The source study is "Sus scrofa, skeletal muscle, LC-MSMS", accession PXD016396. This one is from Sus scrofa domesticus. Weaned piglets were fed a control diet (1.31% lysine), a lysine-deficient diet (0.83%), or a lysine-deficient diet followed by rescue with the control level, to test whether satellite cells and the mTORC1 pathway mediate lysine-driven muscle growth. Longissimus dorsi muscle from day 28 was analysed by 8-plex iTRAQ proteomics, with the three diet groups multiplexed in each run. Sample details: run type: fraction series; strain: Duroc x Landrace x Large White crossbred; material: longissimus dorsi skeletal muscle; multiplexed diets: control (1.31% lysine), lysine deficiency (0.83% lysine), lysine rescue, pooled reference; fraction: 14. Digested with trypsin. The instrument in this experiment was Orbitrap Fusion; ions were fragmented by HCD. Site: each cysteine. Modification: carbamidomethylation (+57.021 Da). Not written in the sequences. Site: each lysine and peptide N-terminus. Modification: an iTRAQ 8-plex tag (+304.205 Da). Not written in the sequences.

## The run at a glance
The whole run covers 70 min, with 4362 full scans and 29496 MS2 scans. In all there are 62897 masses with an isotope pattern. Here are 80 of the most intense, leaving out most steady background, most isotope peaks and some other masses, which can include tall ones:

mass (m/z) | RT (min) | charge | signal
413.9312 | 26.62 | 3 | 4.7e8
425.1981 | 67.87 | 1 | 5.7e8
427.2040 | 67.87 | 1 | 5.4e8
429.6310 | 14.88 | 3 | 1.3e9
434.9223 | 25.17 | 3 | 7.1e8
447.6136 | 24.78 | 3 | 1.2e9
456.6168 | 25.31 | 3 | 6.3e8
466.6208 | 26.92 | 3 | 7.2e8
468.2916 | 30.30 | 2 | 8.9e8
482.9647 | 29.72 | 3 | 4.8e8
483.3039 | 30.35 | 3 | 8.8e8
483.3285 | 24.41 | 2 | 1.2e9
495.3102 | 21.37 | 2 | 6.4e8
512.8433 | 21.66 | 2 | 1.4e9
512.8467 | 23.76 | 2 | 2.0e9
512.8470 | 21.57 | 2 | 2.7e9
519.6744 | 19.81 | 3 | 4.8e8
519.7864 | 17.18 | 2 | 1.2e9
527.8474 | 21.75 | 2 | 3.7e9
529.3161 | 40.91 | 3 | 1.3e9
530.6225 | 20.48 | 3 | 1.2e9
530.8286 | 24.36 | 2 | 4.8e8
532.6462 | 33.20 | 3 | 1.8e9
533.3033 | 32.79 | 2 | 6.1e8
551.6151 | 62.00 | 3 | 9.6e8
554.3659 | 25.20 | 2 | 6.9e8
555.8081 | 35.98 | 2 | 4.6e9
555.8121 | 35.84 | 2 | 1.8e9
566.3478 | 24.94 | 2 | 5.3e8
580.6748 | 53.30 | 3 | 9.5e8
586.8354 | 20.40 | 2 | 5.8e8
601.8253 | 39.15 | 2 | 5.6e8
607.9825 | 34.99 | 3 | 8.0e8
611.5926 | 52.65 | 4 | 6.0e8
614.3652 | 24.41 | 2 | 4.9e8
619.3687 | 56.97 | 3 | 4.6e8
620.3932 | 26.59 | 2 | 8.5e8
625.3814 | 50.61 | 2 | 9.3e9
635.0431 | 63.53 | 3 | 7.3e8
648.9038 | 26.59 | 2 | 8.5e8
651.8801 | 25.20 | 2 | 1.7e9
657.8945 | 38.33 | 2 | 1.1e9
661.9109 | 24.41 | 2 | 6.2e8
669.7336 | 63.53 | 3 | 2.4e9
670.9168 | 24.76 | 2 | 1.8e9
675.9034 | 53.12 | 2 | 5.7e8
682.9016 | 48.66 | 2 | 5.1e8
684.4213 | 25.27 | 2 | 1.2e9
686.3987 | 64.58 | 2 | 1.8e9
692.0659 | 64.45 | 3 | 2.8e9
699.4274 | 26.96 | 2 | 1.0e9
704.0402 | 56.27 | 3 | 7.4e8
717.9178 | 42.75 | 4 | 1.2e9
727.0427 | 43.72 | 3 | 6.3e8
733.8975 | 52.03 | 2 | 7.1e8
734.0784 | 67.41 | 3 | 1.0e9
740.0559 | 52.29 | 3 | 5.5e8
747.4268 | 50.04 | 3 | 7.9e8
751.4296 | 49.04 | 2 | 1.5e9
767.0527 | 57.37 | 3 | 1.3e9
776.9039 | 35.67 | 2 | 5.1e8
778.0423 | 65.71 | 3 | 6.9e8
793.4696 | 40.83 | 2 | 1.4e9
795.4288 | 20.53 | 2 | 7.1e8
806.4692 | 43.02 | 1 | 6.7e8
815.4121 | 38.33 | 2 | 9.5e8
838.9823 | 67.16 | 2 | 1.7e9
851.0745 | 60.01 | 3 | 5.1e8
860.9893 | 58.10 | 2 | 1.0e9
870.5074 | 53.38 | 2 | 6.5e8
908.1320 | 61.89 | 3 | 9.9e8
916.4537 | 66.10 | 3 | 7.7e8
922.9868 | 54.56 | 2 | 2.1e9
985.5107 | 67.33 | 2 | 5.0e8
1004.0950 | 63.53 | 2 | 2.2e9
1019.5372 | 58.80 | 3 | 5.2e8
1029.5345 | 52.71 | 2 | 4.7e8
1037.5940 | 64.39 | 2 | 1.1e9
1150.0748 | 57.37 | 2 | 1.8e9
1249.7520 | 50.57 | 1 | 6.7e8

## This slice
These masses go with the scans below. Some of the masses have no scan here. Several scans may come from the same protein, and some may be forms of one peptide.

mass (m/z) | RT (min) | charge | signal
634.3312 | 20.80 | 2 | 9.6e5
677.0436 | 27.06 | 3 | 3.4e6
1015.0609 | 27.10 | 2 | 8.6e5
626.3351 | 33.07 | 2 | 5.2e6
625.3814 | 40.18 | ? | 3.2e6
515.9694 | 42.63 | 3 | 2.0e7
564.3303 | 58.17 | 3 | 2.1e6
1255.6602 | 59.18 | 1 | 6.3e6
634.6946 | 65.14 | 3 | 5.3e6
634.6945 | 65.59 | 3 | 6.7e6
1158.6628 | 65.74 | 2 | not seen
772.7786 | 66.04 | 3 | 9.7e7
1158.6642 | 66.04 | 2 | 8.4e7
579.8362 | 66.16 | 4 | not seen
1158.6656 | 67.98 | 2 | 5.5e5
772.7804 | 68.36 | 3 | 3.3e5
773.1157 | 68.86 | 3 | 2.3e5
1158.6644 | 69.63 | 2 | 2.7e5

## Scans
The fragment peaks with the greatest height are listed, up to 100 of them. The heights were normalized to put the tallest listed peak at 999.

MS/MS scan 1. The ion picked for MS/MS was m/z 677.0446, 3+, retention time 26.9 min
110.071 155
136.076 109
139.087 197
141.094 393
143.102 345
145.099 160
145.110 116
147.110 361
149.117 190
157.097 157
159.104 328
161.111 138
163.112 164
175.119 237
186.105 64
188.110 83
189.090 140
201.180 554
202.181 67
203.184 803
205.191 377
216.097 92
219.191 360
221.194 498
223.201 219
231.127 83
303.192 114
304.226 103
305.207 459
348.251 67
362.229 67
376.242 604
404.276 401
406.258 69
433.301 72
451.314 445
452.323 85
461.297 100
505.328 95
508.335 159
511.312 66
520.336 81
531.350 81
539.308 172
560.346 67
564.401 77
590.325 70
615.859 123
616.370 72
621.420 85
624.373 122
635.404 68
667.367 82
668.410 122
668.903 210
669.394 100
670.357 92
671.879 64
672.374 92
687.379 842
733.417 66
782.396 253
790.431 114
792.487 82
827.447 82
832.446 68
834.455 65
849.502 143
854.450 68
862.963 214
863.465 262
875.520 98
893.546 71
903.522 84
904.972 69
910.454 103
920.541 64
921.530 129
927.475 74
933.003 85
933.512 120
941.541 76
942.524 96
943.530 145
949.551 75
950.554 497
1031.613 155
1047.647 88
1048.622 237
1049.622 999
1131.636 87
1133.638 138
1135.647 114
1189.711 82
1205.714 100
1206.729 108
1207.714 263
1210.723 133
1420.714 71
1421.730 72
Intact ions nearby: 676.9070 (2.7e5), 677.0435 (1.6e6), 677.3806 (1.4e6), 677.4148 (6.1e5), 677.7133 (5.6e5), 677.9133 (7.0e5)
Assigned peaks: y1+ +R = 175.119, y6+ = 590.325, y7+ +P = 687.379, y8++ +K = 560.346, y9++ +Q = 624.373, y12++ +YQD = 827.447, b2+ +AY = 539.308, b3+ +Q = 667.367, b4+ +D = 782.396, b5+ +Q = 910.454, b6++ +K = 671.879, y7-NH3+ = 670.357, y9-NH3++ = 615.859, b9-H2O++ = 790.431, b10-NH3++ = 834.455, b11-NH3++ = 862.963, a1+ = 348.251, a2+ = 511.312, immonium Y = 136.076, b6++ 13C = 672.374, b11-NH3++ 13C = 863.465
Putative peptide: AYQDQKPGTSGLR
Confidence: very high
From: Phosphoglucomutase-1 (A0A480K2R3)

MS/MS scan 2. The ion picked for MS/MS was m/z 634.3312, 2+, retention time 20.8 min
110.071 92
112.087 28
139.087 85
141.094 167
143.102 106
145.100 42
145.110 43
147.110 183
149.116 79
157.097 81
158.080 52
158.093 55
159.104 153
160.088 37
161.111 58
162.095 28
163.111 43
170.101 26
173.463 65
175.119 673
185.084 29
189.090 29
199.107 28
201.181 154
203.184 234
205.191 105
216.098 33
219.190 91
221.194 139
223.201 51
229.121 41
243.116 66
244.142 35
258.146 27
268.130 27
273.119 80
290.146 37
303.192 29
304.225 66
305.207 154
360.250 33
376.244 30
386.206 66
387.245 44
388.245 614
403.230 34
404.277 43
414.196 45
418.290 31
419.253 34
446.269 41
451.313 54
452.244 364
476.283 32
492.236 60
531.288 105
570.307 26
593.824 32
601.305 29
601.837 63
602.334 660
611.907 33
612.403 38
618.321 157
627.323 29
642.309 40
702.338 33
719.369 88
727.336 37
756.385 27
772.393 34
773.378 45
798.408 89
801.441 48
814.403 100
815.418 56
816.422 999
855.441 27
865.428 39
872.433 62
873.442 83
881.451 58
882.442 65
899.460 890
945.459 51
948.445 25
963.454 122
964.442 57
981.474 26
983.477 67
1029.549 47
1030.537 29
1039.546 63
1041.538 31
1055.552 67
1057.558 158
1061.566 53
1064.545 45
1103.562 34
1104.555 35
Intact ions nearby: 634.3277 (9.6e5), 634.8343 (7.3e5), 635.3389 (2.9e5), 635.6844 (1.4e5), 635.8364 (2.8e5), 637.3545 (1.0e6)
Assigned peaks: y1+ +R = 175.119, y2+ +D = 290.146, y3+ +L = 403.230, y5+ +GA = 531.288, y6+ +S = 618.321, y7+ +T = 719.369, y8+ +P = 816.422, b1+ +M(ox) = 452.244, b6+ = 865.428, y1-NH3+ = 158.093, y2-NH3+ = 273.119, y3-NH3+ = 386.206, y4-NH3++ = 229.121, y7-NH3+ = 702.338, y8-H2O+ = 798.408, b6-CH4SO+ = 801.441, b8-CH4SO+ = 1029.549, p-CH4SO++ = 602.334, internal SGA = 216.098, internal PTSGA = 414.196, immonium R-NH3 = 112.087
Putative peptide: M(ox)PTSGALDR
Confidence: very high
From: Phosphoglucomutase-1 (A0A480K2R3)

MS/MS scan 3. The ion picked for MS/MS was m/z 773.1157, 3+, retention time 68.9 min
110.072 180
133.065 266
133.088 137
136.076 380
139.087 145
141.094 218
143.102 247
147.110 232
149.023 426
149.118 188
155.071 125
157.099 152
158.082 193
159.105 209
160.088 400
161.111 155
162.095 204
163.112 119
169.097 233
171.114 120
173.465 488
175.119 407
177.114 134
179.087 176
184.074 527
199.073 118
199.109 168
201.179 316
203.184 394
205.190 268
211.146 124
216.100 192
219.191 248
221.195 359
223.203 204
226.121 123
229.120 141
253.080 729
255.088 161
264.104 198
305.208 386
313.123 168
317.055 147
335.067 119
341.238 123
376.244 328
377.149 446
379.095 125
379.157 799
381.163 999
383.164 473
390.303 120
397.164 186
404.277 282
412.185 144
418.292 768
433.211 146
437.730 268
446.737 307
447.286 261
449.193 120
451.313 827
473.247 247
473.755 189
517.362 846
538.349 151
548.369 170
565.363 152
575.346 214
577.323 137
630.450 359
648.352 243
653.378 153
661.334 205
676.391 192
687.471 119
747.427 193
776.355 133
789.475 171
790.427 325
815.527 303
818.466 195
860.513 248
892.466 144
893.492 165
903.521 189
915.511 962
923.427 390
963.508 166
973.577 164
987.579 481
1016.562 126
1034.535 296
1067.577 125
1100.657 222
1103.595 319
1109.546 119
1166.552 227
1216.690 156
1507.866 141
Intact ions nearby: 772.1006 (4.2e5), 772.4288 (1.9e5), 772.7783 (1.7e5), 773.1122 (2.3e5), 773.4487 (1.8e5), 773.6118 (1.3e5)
Assigned peaks: y1+ +R = 175.119, y5+ = 648.352, y6+ +V = 747.427, y7+ +A = 818.466, y8+ +P = 915.511, y9+ +T = 1016.562, y10+ +S = 1103.595, y11+ +L = 1216.690, b1+ +L = 418.292, b2+ +V = 517.362, b3+ +I = 630.450, b4+ +G = 687.471, b5+ +Q = 815.527, b7+ +N(deam)G = 987.579, b8+ +I = 1100.657, a1+ = 390.303
Putative peptide: LVIGQN(deam)GILSTPAVSCIIR as its M+1 isotope
Confidence: high
From: Phosphoglucomutase-1 (A0A480K2R3)

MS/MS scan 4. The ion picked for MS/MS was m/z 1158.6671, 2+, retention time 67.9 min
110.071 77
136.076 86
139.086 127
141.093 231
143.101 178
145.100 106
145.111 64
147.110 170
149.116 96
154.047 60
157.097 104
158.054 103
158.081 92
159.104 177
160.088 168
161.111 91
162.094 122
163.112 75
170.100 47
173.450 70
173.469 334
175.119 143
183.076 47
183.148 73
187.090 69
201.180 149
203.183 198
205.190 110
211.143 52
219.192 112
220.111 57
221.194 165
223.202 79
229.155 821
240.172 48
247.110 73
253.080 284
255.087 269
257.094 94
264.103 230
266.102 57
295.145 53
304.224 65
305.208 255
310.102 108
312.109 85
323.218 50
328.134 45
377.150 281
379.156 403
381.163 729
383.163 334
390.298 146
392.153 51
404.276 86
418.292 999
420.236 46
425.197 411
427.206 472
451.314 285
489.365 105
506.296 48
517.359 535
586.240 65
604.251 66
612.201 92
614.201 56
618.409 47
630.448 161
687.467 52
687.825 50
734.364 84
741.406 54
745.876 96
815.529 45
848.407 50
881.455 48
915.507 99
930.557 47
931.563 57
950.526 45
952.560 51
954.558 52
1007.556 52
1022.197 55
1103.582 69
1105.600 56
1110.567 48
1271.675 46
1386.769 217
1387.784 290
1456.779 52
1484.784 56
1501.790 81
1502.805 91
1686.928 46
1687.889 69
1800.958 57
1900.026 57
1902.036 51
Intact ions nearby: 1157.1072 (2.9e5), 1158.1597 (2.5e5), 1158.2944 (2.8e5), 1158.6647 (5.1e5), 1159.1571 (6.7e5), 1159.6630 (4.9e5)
Assigned peaks: y1+ +R = 175.119, y8+ = 915.507, y10+ +ST = 1103.582, y13+ +GIL = 1386.769, y14+ +N(deam) = 1501.790, b1+ +L = 418.292, b2+ +V = 517.359, b3+ +I = 630.448, b4+ +G = 687.467, b5+ +Q = 815.529, b6+ +N(deam) = 930.557, y14-NH3+ = 1484.784, a1+ = 390.298, a2+ = 489.365, y13+ 13C = 1387.784, y14+ 13C = 1502.805
Putative peptide: LVIGQN(deam)GILSTPAVSCIIR
Confidence: high
From: Phosphoglucomutase-1 (A0A480K2R3)

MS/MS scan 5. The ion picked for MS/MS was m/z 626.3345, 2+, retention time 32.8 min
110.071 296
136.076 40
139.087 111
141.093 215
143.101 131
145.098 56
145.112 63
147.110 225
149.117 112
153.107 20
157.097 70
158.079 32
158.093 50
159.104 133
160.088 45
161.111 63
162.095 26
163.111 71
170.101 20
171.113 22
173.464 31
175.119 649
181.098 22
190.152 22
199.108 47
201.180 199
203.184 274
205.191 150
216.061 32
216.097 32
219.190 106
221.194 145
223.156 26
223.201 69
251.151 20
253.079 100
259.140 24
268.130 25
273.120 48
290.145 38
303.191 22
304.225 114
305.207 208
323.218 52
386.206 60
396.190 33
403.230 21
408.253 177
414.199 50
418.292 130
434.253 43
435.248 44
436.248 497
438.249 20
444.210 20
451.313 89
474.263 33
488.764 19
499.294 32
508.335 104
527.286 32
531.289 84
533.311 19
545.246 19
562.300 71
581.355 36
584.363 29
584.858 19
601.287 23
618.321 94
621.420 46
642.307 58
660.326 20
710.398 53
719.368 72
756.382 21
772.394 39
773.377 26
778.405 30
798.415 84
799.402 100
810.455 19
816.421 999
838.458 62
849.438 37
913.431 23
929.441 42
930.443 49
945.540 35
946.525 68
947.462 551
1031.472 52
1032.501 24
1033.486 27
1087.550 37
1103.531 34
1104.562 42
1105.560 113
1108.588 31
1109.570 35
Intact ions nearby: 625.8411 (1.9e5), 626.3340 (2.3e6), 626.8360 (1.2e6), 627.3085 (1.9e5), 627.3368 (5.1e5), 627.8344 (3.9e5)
Compared with scan 2, this peptide measures about 15.99 Da lighter. The peaks in common include scan 2's y1+, y2+, y3+, y5+, y6+, y7+ and y8+. Moved by the same mass: scan 2's b1+ to 436.248, b6+ to 849.438.
Assigned peaks: y1+ +R = 175.119, y2+ +D = 290.145, y3+ +L = 403.230, y4+ +A = 474.263, y5+ +G = 531.289, y6+ +S = 618.321, y7+ +T = 719.368, y8+ +P = 816.421, b1+ +M = 436.248, b2+ +P = 533.311, b5+ +TSG = 778.405, b6+ +A = 849.438, y1-NH3+ = 158.093, y2-NH3+ = 273.120, y3-NH3+ = 386.206, y6-NH3+ = 601.287, y8-H2O+ = 798.415, y8-NH3+ = 799.402, a1+ = 408.253, internal SGA = 216.097, internal PTSGA = 414.199, internal PTSGAL = 527.286
Putative peptide: MPTSGALDR
Confidence: very high
From: Phosphoglucomutase-1 (A0A480K2R3)

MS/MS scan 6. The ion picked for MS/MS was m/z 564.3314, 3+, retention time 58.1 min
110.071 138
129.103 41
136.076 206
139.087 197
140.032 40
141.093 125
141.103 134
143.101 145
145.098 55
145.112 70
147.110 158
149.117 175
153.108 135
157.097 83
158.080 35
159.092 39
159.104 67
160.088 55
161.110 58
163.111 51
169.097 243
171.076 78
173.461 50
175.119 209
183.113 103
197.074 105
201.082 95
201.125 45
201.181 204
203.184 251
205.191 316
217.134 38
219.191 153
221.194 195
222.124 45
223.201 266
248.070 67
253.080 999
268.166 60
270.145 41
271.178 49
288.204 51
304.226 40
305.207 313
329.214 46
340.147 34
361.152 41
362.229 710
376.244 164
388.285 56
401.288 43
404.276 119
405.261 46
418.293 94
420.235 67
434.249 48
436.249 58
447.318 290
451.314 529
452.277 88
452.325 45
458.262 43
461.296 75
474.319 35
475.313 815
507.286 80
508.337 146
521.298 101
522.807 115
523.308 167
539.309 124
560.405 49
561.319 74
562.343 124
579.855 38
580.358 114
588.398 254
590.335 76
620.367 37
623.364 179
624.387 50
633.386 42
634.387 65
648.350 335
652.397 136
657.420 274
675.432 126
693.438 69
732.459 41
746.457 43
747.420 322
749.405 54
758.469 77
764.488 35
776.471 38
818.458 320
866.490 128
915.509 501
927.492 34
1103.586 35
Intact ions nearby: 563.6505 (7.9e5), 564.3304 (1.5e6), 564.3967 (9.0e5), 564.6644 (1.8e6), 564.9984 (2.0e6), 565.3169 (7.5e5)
Against scan 4, this peptide measures about 625.35 Da lighter. Recurring here: scan 4's y1+, y8+ and y10+.
Assigned peaks: y1+ +R = 175.119, y2+ +I = 288.204, y3+ +I = 401.288, y4+ +C = 561.319, y5+ +S = 648.350, y6+ +V = 747.420, y7+ +A = 818.458, y8+ +P = 915.509, y8++ = 458.262, y10+ +ST = 1103.586, b1+ +G = 362.229, b2+ +I = 475.313, b3+ +L = 588.398, b4+ +S = 675.432, b5+ +T = 776.471, y2-NH3+ = 271.178, b4-H2O+ = 657.420, b5-H2O+ = 758.469, a2+ = 447.318, a3+ = 560.405, internal PAV = 268.166, internal TPA = 270.145, internal SCI = 361.152
Putative peptide: GILSTPAVSCIIR
Confidence: very high
From: Phosphoglucomutase-1 (A0A480K2R3)

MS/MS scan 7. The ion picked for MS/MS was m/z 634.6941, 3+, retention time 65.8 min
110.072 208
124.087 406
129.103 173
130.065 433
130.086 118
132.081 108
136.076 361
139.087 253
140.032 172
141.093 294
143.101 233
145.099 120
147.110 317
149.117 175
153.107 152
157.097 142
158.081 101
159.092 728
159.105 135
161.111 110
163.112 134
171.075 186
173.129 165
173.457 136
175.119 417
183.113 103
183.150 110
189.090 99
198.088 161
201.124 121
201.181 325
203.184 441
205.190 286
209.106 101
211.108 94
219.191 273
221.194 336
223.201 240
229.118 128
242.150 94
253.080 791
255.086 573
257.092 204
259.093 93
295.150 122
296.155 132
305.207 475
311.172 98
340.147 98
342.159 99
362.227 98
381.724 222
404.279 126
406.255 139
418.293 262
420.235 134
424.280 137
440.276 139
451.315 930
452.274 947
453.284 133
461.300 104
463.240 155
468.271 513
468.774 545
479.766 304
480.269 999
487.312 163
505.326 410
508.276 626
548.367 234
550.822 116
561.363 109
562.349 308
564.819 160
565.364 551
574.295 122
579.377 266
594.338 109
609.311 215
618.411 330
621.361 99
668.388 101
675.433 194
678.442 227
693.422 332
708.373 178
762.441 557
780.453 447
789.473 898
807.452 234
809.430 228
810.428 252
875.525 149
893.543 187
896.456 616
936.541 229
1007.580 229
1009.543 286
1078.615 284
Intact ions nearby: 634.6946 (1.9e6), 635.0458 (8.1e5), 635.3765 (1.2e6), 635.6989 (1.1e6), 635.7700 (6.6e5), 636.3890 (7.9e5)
Assigned peaks: y1+ +R = 175.119, y4+ +PAH = 480.269, y5+ +E = 609.311, y6+ +V = 708.373, y7+ +T = 809.430, y8+ +S = 896.456, y9+ +I = 1009.543, b1+ +F = 452.274, b2+ +I = 565.364, b3+ +Q = 693.422, b4+ +S = 780.453, b5+ +I = 893.543, y2-NH3+ = 295.150, y4-NH3+ = 463.240, y5-H2O++ = 296.155, b4-H2O+ = 762.441, b5-H2O+ = 875.525, a1+ = 424.280, immonium H = 110.072
Putative peptide: FIQSIISTVEPAHR
Confidence: very high
From: Phosphoglucomutase-1 (A0A480K2R3)

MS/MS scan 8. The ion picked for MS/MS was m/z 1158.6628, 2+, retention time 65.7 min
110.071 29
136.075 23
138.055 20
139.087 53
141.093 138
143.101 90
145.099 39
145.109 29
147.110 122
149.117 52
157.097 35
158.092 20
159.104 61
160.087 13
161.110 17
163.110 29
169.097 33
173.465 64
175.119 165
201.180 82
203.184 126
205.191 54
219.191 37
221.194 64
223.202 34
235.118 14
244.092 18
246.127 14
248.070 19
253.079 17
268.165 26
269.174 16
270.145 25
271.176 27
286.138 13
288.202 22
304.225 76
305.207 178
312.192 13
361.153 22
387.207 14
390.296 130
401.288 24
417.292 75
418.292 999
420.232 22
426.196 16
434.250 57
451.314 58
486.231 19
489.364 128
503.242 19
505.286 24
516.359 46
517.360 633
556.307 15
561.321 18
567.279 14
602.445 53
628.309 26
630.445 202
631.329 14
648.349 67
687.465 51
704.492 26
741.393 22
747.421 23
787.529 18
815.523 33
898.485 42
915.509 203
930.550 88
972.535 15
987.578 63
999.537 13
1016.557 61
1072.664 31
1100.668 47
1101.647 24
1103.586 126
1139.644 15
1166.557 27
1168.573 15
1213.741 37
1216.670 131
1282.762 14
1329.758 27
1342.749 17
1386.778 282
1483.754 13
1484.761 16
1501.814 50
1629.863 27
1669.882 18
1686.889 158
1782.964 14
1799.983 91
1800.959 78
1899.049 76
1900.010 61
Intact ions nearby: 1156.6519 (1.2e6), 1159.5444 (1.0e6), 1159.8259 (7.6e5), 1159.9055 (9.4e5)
Same precursor as scan 4, but 2 min earlier. Shared peaks include scan 4's b4+, b5+, b6+, y1+, y8+, y10+, y13+ and y14+.
Assigned peaks: y1+ +R = 175.119, y2+ +I = 288.202, y3+ +I = 401.288, y4+ +C = 561.321, y5+ +S = 648.349, y6+ +V = 747.421, y8+ +PA = 915.509, y9+ +T = 1016.557, y10+ +S = 1103.586, y11+ +L = 1216.670, y12+ +I = 1329.758, y13+ +G = 1386.778, y14+ +N(deam) = 1501.814, y15+ +Q = 1629.863, y16+ +G = 1686.889, y17+ +I = 1799.983, y18+ +V = 1899.049, b1+ +L = 418.292, b2+ +V = 517.360, b3+ +I = 630.445, b4+ +G = 687.465, b5+ +Q = 815.523, b6+ +N(deam) = 930.550, b7+ +G = 987.578, b8+ +I = 1100.668, b9+ +L = 1213.741, y1-NH3+ = 158.092, y2-NH3+ = 271.176, y5-NH3+ = 631.329, y8-NH3+ = 898.485, y9-NH3+ = 999.537, y14-NH3+ = 1484.761, y16-NH3+ = 1669.882, y17-NH3+ = 1782.964, b10-H2O+ = 1282.762, a1+ = 390.296, a2+ = 489.364, a3+ = 602.445, a8+ = 1072.664, internal PA = 169.097, internal QN(deam) = 244.092, internal SC = 248.070, internal PAV = 268.165, internal TPA = 270.145, internal N(deam)GI = 286.138, internal SCI = 361.153, internal CII = 387.207, internal PAVSCI = 628.309
Putative peptide: LVIGQN(deam)GILSTPAVSCIIR
Confidence: very high
From: Phosphoglucomutase-1 (A0A480K2R3)

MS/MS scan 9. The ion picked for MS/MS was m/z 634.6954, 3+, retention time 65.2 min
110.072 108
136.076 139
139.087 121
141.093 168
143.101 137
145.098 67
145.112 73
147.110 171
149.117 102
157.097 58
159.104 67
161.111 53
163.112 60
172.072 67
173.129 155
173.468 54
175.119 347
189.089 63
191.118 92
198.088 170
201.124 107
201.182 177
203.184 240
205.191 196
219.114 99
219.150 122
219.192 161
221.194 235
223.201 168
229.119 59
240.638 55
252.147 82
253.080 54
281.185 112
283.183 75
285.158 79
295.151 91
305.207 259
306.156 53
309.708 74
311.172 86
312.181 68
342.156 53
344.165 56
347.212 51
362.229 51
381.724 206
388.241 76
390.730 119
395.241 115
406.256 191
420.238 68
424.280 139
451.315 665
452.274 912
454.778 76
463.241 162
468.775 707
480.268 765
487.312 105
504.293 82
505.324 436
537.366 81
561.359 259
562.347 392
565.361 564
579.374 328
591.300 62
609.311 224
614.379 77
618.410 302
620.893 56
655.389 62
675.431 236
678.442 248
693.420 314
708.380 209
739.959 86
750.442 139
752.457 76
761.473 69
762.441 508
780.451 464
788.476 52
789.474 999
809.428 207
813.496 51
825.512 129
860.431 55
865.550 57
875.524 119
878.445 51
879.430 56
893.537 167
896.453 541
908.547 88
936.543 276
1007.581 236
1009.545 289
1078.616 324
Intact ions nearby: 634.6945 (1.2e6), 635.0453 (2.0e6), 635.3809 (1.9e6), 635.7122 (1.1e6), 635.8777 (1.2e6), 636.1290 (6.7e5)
The same precursor as scan 7. The peaks in common include scan 7's b5+, y1+, y4+, y5+, y6+, y7+, y8+ and y9+.
Assigned peaks: y1+ +R = 175.119, y2+ +H = 312.181, y4+ +PA = 480.268, y4++ = 240.638, y5+ +E = 609.311, y6+ +V = 708.380, y7+ +T = 809.428, y8+ +S = 896.453, y9+ +I = 1009.545, b1+ +F = 452.274, b2+ +I = 565.361, b3+ +Q = 693.420, b4+ +S = 780.451, b5+ +I = 893.537, y2-NH3+ = 295.151, y4-NH3+ = 463.241, y5-H2O+ = 591.300, y8-H2O+ = 878.445, y8-NH3+ = 879.430, b4-H2O+ = 762.441, b5-H2O+ = 875.524, a1+ = 424.280, a2+ = 537.366, a4+ = 752.457, a5+ = 865.550, internal PAH = 306.156, immonium H = 110.072
Putative peptide: FIQSIISTVEPAHR
Confidence: very high
From: Phosphoglucomutase-1 (A0A480K2R3)

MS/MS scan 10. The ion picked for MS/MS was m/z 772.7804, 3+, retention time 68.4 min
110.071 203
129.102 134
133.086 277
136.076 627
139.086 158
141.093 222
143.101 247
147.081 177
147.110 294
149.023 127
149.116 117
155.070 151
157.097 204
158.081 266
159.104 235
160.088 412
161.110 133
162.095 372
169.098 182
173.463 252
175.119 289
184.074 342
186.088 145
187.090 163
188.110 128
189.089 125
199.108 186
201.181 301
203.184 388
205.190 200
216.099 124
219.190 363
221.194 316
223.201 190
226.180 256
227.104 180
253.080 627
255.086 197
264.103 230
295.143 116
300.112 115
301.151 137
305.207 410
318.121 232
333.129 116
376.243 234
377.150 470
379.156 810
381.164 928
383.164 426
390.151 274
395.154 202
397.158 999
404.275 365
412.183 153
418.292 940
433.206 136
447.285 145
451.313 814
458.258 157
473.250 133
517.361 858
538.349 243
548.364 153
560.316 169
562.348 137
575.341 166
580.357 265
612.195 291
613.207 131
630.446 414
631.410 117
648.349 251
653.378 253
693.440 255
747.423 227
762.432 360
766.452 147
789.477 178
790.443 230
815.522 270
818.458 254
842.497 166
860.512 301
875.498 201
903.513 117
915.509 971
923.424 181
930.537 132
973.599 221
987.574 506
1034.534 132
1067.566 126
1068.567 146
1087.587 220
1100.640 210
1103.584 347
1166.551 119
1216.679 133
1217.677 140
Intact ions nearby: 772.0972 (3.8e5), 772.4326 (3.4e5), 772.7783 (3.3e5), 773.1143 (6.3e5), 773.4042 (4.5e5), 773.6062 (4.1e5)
Same neutral mass as scan 4, at another charge. Recurring here: that scan's b1+, b2+, b3+, b5+, y1+, y8+ and y10+.
Assigned peaks: y1+ +R = 175.119, y5+ = 648.349, y6+ +V = 747.423, y7+ +A = 818.458, y8+ +P = 915.509, y8++ = 458.258, y10+ +ST = 1103.584, y11+ +L = 1216.679, b1+ +L = 418.292, b2+ +V = 517.361, b3+ +I = 630.446, b5+ +GQ = 815.522, b7+ +N(deam)G = 987.574, b8+ +I = 1100.640, y11+ 13C = 1217.677
Putative peptide: LVIGQN(deam)GILSTPAVSCIIR
Confidence: high
From: Phosphoglucomutase-1 (A0A480K2R3)

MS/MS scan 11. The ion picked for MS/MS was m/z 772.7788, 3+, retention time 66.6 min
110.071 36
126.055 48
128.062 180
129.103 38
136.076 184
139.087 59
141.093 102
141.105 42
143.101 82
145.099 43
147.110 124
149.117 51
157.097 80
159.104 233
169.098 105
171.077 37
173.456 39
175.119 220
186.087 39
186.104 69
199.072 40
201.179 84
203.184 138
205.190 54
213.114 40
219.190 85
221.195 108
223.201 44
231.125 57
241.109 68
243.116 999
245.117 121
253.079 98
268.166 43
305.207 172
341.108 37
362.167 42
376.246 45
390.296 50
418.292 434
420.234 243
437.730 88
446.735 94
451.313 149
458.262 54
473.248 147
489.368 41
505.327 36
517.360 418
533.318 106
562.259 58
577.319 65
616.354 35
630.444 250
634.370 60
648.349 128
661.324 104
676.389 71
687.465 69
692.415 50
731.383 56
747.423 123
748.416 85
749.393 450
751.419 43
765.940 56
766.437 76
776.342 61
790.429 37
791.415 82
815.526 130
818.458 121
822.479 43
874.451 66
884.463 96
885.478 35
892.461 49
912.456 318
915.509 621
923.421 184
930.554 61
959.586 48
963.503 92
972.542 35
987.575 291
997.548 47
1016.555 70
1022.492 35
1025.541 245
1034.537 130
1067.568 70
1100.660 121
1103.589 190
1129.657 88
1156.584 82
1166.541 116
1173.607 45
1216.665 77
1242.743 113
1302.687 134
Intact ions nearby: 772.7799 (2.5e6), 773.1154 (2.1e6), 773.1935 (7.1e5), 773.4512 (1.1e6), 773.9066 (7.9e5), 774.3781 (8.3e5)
Same neutral mass as scan 8, in a different charge state. The peaks in common include scan 8's b8+, y1+, y5+, y6+, y8+, y9+, y10+ and y11+.
Assigned peaks: y1+ +R = 175.119, y5+ = 648.349, y6+ +V = 747.423, y7+ +A = 818.458, y8+ +P = 915.509, y8++ = 458.262, y9+ +T = 1016.555, y10+ +S = 1103.589, y11+ +L = 1216.665, y14++ +N(deam)GI = 751.419, b1+ +L = 418.292, b2+ +V = 517.360, b3+ +I = 630.444, b4+ +G = 687.465, b5+ +Q = 815.526, b6+ +N(deam) = 930.554, b7+ +G = 987.575, b8+ +I = 1100.660, a1+ = 390.296, a2+ = 489.368, a7+ = 959.586, internal PAV = 268.166
Putative peptide: LVIGQN(deam)GILSTPAVSCIIR
Confidence: very high
From: Phosphoglucomutase-1 (A0A480K2R3)

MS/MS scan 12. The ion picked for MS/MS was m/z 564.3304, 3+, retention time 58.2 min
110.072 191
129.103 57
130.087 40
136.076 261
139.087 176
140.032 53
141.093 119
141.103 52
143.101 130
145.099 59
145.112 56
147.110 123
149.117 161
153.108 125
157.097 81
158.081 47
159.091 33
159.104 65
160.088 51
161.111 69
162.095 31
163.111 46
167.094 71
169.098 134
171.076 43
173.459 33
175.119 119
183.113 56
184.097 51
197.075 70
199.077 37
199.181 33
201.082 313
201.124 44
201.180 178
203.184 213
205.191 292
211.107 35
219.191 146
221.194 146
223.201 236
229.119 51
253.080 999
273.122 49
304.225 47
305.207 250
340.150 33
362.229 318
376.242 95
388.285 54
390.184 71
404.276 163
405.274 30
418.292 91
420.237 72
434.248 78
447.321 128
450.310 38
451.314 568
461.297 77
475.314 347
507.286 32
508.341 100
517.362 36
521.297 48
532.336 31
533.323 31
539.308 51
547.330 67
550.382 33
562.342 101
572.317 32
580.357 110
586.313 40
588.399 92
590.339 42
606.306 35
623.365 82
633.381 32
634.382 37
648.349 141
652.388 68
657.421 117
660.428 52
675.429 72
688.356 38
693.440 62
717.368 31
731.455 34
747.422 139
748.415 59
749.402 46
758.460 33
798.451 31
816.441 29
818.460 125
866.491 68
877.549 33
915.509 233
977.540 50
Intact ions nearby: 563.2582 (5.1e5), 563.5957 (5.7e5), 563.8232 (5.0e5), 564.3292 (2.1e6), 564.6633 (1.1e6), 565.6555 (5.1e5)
The same precursor as scan 6 and at about the same time. Shared peaks include that scan's b2+, b3+, b4+, y1+, y5+, y6+, y7+ and y8+.
Assigned peaks: y1+ +R = 175.119, y5+ = 648.349, y6+ +V = 747.422, y7+ +A = 818.460, y8+ +P = 915.509, b1+ +G = 362.229, b2+ +I = 475.314, b3+ +L = 588.399, b4+ +S = 675.429, b4-H2O+ = 657.421, b5-H2O+ = 758.460, a2+ = 447.321
Putative peptide: GILSTPAVSCIIR
Confidence: very high
From: Phosphoglucomutase-1 (A0A480K2R3)

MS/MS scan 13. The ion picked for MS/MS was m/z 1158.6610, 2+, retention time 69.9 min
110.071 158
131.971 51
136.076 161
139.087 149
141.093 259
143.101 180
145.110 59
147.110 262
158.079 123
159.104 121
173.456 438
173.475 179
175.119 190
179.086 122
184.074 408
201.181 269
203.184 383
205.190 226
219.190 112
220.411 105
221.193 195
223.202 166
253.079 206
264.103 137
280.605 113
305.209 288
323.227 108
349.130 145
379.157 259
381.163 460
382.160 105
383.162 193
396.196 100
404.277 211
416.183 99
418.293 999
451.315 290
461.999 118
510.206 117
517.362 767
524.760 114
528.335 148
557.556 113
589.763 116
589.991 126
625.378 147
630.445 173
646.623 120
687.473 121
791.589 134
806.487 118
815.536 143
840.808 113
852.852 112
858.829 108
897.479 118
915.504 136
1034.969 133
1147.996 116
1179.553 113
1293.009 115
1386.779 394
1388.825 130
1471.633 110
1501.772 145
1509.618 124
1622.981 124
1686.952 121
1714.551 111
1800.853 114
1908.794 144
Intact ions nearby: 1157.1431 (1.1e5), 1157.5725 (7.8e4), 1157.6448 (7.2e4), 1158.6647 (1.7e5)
The same precursor as scan 8, but 4 min later. The peaks in common include that scan's b1+, b2+, b3+, b4+, b5+, y1+, y8+ and y13+.
Assigned peaks: y1+ +R = 175.119, y8+ = 915.504, y13+ = 1386.779, b1+ +L = 418.293, b2+ +V = 517.362, b3+ +I = 630.445, b4+ +G = 687.473, b5+ +Q = 815.536
Putative peptide: LVIGQN(deam)GILSTPAVSCIIR
Confidence: moderate
From: Phosphoglucomutase-1 (A0A480K2R3), if the peptide is right

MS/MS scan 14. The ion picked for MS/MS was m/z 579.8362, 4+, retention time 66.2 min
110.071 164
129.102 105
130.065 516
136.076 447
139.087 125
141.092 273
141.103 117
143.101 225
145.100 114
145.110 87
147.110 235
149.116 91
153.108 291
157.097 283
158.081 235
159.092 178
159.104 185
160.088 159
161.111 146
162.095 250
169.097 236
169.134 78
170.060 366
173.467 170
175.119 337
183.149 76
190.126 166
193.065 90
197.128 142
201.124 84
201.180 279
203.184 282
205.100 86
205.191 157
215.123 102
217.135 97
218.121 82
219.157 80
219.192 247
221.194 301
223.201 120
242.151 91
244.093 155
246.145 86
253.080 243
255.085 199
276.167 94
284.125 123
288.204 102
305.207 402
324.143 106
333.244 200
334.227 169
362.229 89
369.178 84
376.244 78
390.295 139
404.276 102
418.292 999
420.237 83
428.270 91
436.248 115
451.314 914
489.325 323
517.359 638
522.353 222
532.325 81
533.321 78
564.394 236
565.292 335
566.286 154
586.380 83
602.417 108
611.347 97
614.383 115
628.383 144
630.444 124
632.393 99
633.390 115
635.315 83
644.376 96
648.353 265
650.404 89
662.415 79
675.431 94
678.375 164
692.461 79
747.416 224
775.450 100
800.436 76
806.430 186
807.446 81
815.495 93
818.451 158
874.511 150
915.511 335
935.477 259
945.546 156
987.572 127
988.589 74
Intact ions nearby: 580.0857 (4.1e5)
The same neutral mass as scan 11, in a different charge state and at about the same time. Shared peaks include that scan's b2+, b3+, b7+, y1+, y5+, y6+, y7+ and y8+.
Assigned peaks: y1+ +R = 175.119, y2+ +I = 288.204, y5+ +SCI = 648.353, y6+ +V = 747.416, y7+ +A = 818.451, y8+ +P = 915.511, b1+ +L = 418.292, b2+ +V = 517.359, b3+ +I = 630.444, b7+ = 987.572, y7-H2O+ = 800.436, y15-H2O++ = 806.430, a1+ = 390.295
Putative peptide: LVIGQN(deam)GILSTPAVSCIIR
Confidence: high
From: Phosphoglucomutase-1 (A0A480K2R3)

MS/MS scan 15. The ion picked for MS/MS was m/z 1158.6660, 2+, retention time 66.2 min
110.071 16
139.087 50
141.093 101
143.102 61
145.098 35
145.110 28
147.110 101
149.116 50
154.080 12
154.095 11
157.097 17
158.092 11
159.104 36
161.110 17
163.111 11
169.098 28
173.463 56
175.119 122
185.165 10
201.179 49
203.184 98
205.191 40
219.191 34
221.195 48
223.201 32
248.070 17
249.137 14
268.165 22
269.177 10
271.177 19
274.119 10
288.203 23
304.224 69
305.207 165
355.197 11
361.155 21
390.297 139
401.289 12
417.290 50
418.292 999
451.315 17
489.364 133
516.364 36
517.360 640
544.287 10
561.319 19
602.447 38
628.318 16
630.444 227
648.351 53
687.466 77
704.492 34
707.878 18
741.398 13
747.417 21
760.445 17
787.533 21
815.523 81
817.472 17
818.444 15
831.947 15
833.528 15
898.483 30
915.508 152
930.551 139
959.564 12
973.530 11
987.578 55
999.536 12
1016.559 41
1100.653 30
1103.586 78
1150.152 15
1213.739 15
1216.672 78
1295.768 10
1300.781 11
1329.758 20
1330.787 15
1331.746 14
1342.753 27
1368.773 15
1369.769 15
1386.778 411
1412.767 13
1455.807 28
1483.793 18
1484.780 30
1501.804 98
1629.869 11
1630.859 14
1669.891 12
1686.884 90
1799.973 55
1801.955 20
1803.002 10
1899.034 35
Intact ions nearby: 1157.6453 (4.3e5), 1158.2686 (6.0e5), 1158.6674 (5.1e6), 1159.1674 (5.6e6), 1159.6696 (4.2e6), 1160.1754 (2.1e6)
The same neutral mass as scan 14, at another charge and at about the same time. Recurring here: scan 14's b3+, b7+, y1+, y2+, y5+, y6+, y7+ and y8+.
Assigned peaks: y1+ +R = 175.119, y2+ +I = 288.203, y3+ +I = 401.289, y4+ +C = 561.319, y5+ +S = 648.351, y6+ +V = 747.417, y7+ +A = 818.444, y8+ +P = 915.508, y9+ +T = 1016.559, y10+ +S = 1103.586, y11+ +L = 1216.672, y12+ +I = 1329.758, y13+ +G = 1386.778, y14+ +N(deam) = 1501.804, y15+ +Q = 1629.869, y16+ +G = 1686.884, y17+ +I = 1799.973, y18+ +V = 1899.034, b1+ +L = 418.292, b2+ +V = 517.360, b3+ +I = 630.444, b4+ +G = 687.466, b5+ +Q = 815.523, b6+ +N(deam) = 930.551, b7+ +G = 987.578, b8+ +I = 1100.653, b9+ +L = 1213.739, b10+ +S = 1300.781, y1-NH3+ = 158.092, y2-NH3+ = 271.177, y4-NH3+ = 544.287, y8-NH3+ = 898.483, y9-NH3+ = 999.536, y13-H2O+ = 1368.773, y13-NH3+ = 1369.769, y14-H2O+ = 1483.793, y14-NH3+ = 1484.780, a1+ = 390.297, a2+ = 489.364, a3+ = 602.447, a5+ = 787.533, p-NH3++ = 1150.152, internal PA = 169.098, internal SC = 248.070, internal PAV = 268.165, internal CI = 274.119, internal PAVS = 355.197, internal SCI = 361.155, y15+ 13C = 1630.859
Putative peptide: LVIGQN(deam)GILSTPAVSCIIR
Confidence: very high
From: Phosphoglucomutase-1 (A0A480K2R3)

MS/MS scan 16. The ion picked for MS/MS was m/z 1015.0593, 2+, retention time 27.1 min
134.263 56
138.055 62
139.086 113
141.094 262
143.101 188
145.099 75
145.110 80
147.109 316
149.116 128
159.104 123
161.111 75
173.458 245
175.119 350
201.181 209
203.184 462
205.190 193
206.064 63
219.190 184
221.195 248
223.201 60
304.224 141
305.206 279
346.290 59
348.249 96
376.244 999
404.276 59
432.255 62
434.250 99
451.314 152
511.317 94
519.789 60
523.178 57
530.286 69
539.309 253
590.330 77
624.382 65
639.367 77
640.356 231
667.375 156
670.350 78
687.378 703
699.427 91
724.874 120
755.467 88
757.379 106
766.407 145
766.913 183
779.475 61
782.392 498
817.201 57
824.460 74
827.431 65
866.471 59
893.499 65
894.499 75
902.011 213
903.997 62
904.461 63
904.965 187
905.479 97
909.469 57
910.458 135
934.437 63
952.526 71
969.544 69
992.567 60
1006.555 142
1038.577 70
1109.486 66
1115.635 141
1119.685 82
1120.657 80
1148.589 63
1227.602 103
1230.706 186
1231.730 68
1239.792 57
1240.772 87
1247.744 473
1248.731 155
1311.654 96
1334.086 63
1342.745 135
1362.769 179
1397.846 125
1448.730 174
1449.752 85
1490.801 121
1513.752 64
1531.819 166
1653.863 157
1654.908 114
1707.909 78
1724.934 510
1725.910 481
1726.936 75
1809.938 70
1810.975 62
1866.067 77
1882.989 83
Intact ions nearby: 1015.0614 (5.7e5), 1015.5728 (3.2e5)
Same neutral mass as scan 1, at another charge and at about the same time. Recurring here: that scan's b3+, b4+, b5+, y1+, y6+, y7+, y9++ and y12++.
Assigned peaks: y1+ +R = 175.119, y4+ +SGL = 432.255, y6+ +GT = 590.330, y7+ +P = 687.378, y8+ +K = 1119.685, y9+ +Q = 1247.744, y9++ = 624.382, y10+ +D = 1362.769, y11+ +Q = 1490.801, y12+ +Y = 1653.863, y12++ = 827.431, b1+ +A = 376.244, b2+ +Y = 539.309, b3+ +Q = 667.375, b4+ +D = 782.392, b5+ +Q = 910.458, b6+ +K = 1342.745, y7-NH3+ = 670.350, y9-NH3+ = 1230.706, b11-NH3+ = 1724.934, a1+ = 348.249, a2+ = 511.317, a3+ = 639.367, p-NH3++ = 1006.555
Putative peptide: AYQDQKPGTSGLR
Confidence: very high
From: Phosphoglucomutase-1 (A0A480K2R3)

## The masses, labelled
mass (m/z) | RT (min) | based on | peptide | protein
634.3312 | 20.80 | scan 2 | M(ox)PTSGALDR | Phosphoglucomutase-1 (A0A480K2R3)
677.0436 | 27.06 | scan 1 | AYQDQKPGTSGLR | Phosphoglucomutase-1 (A0A480K2R3)
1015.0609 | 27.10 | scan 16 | AYQDQKPGTSGLR | Phosphoglucomutase-1 (A0A480K2R3)
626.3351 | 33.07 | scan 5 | MPTSGALDR | Phosphoglucomutase-1 (A0A480K2R3)
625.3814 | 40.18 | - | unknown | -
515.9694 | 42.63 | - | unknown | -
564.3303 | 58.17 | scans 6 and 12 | GILSTPAVSCIIR | Phosphoglucomutase-1 (A0A480K2R3)
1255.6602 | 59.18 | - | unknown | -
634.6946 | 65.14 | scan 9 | FIQSIISTVEPAHR | Phosphoglucomutase-1 (A0A480K2R3)
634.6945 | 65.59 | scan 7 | FIQSIISTVEPAHR | Phosphoglucomutase-1 (A0A480K2R3)
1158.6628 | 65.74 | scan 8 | LVIGQN(deam)GILSTPAVSCIIR | Phosphoglucomutase-1 (A0A480K2R3)
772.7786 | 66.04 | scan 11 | LVIGQN(deam)GILSTPAVSCIIR | Phosphoglucomutase-1 (A0A480K2R3)
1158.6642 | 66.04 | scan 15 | LVIGQN(deam)GILSTPAVSCIIR | Phosphoglucomutase-1 (A0A480K2R3)
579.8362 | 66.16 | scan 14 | LVIGQN(deam)GILSTPAVSCIIR | Phosphoglucomutase-1 (A0A480K2R3)
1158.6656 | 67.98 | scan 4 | LVIGQN(deam)GILSTPAVSCIIR | Phosphoglucomutase-1 (A0A480K2R3)
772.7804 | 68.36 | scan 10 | LVIGQN(deam)GILSTPAVSCIIR | Phosphoglucomutase-1 (A0A480K2R3)
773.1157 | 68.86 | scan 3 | LVIGQN(deam)GILSTPAVSCIIR as its M+1 isotope | Phosphoglucomutase-1 (A0A480K2R3)
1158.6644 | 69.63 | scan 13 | LVIGQN(deam)GILSTPAVSCIIR (uncertain) | Phosphoglucomutase-1 (A0A480K2R3), if the peptide is right

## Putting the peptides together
- Scans 1, 2, 3, 4, 5, 6, 7, 8, 9, 10, 11, 12, 14, 15 and 16: 5 peptides of Phosphoglucomutase-1 (A0A480K2R3). These scans cover residues 39-51, 67-80, 114-132 and 363-371 of its 590 residues. Scan 13 may belong here too.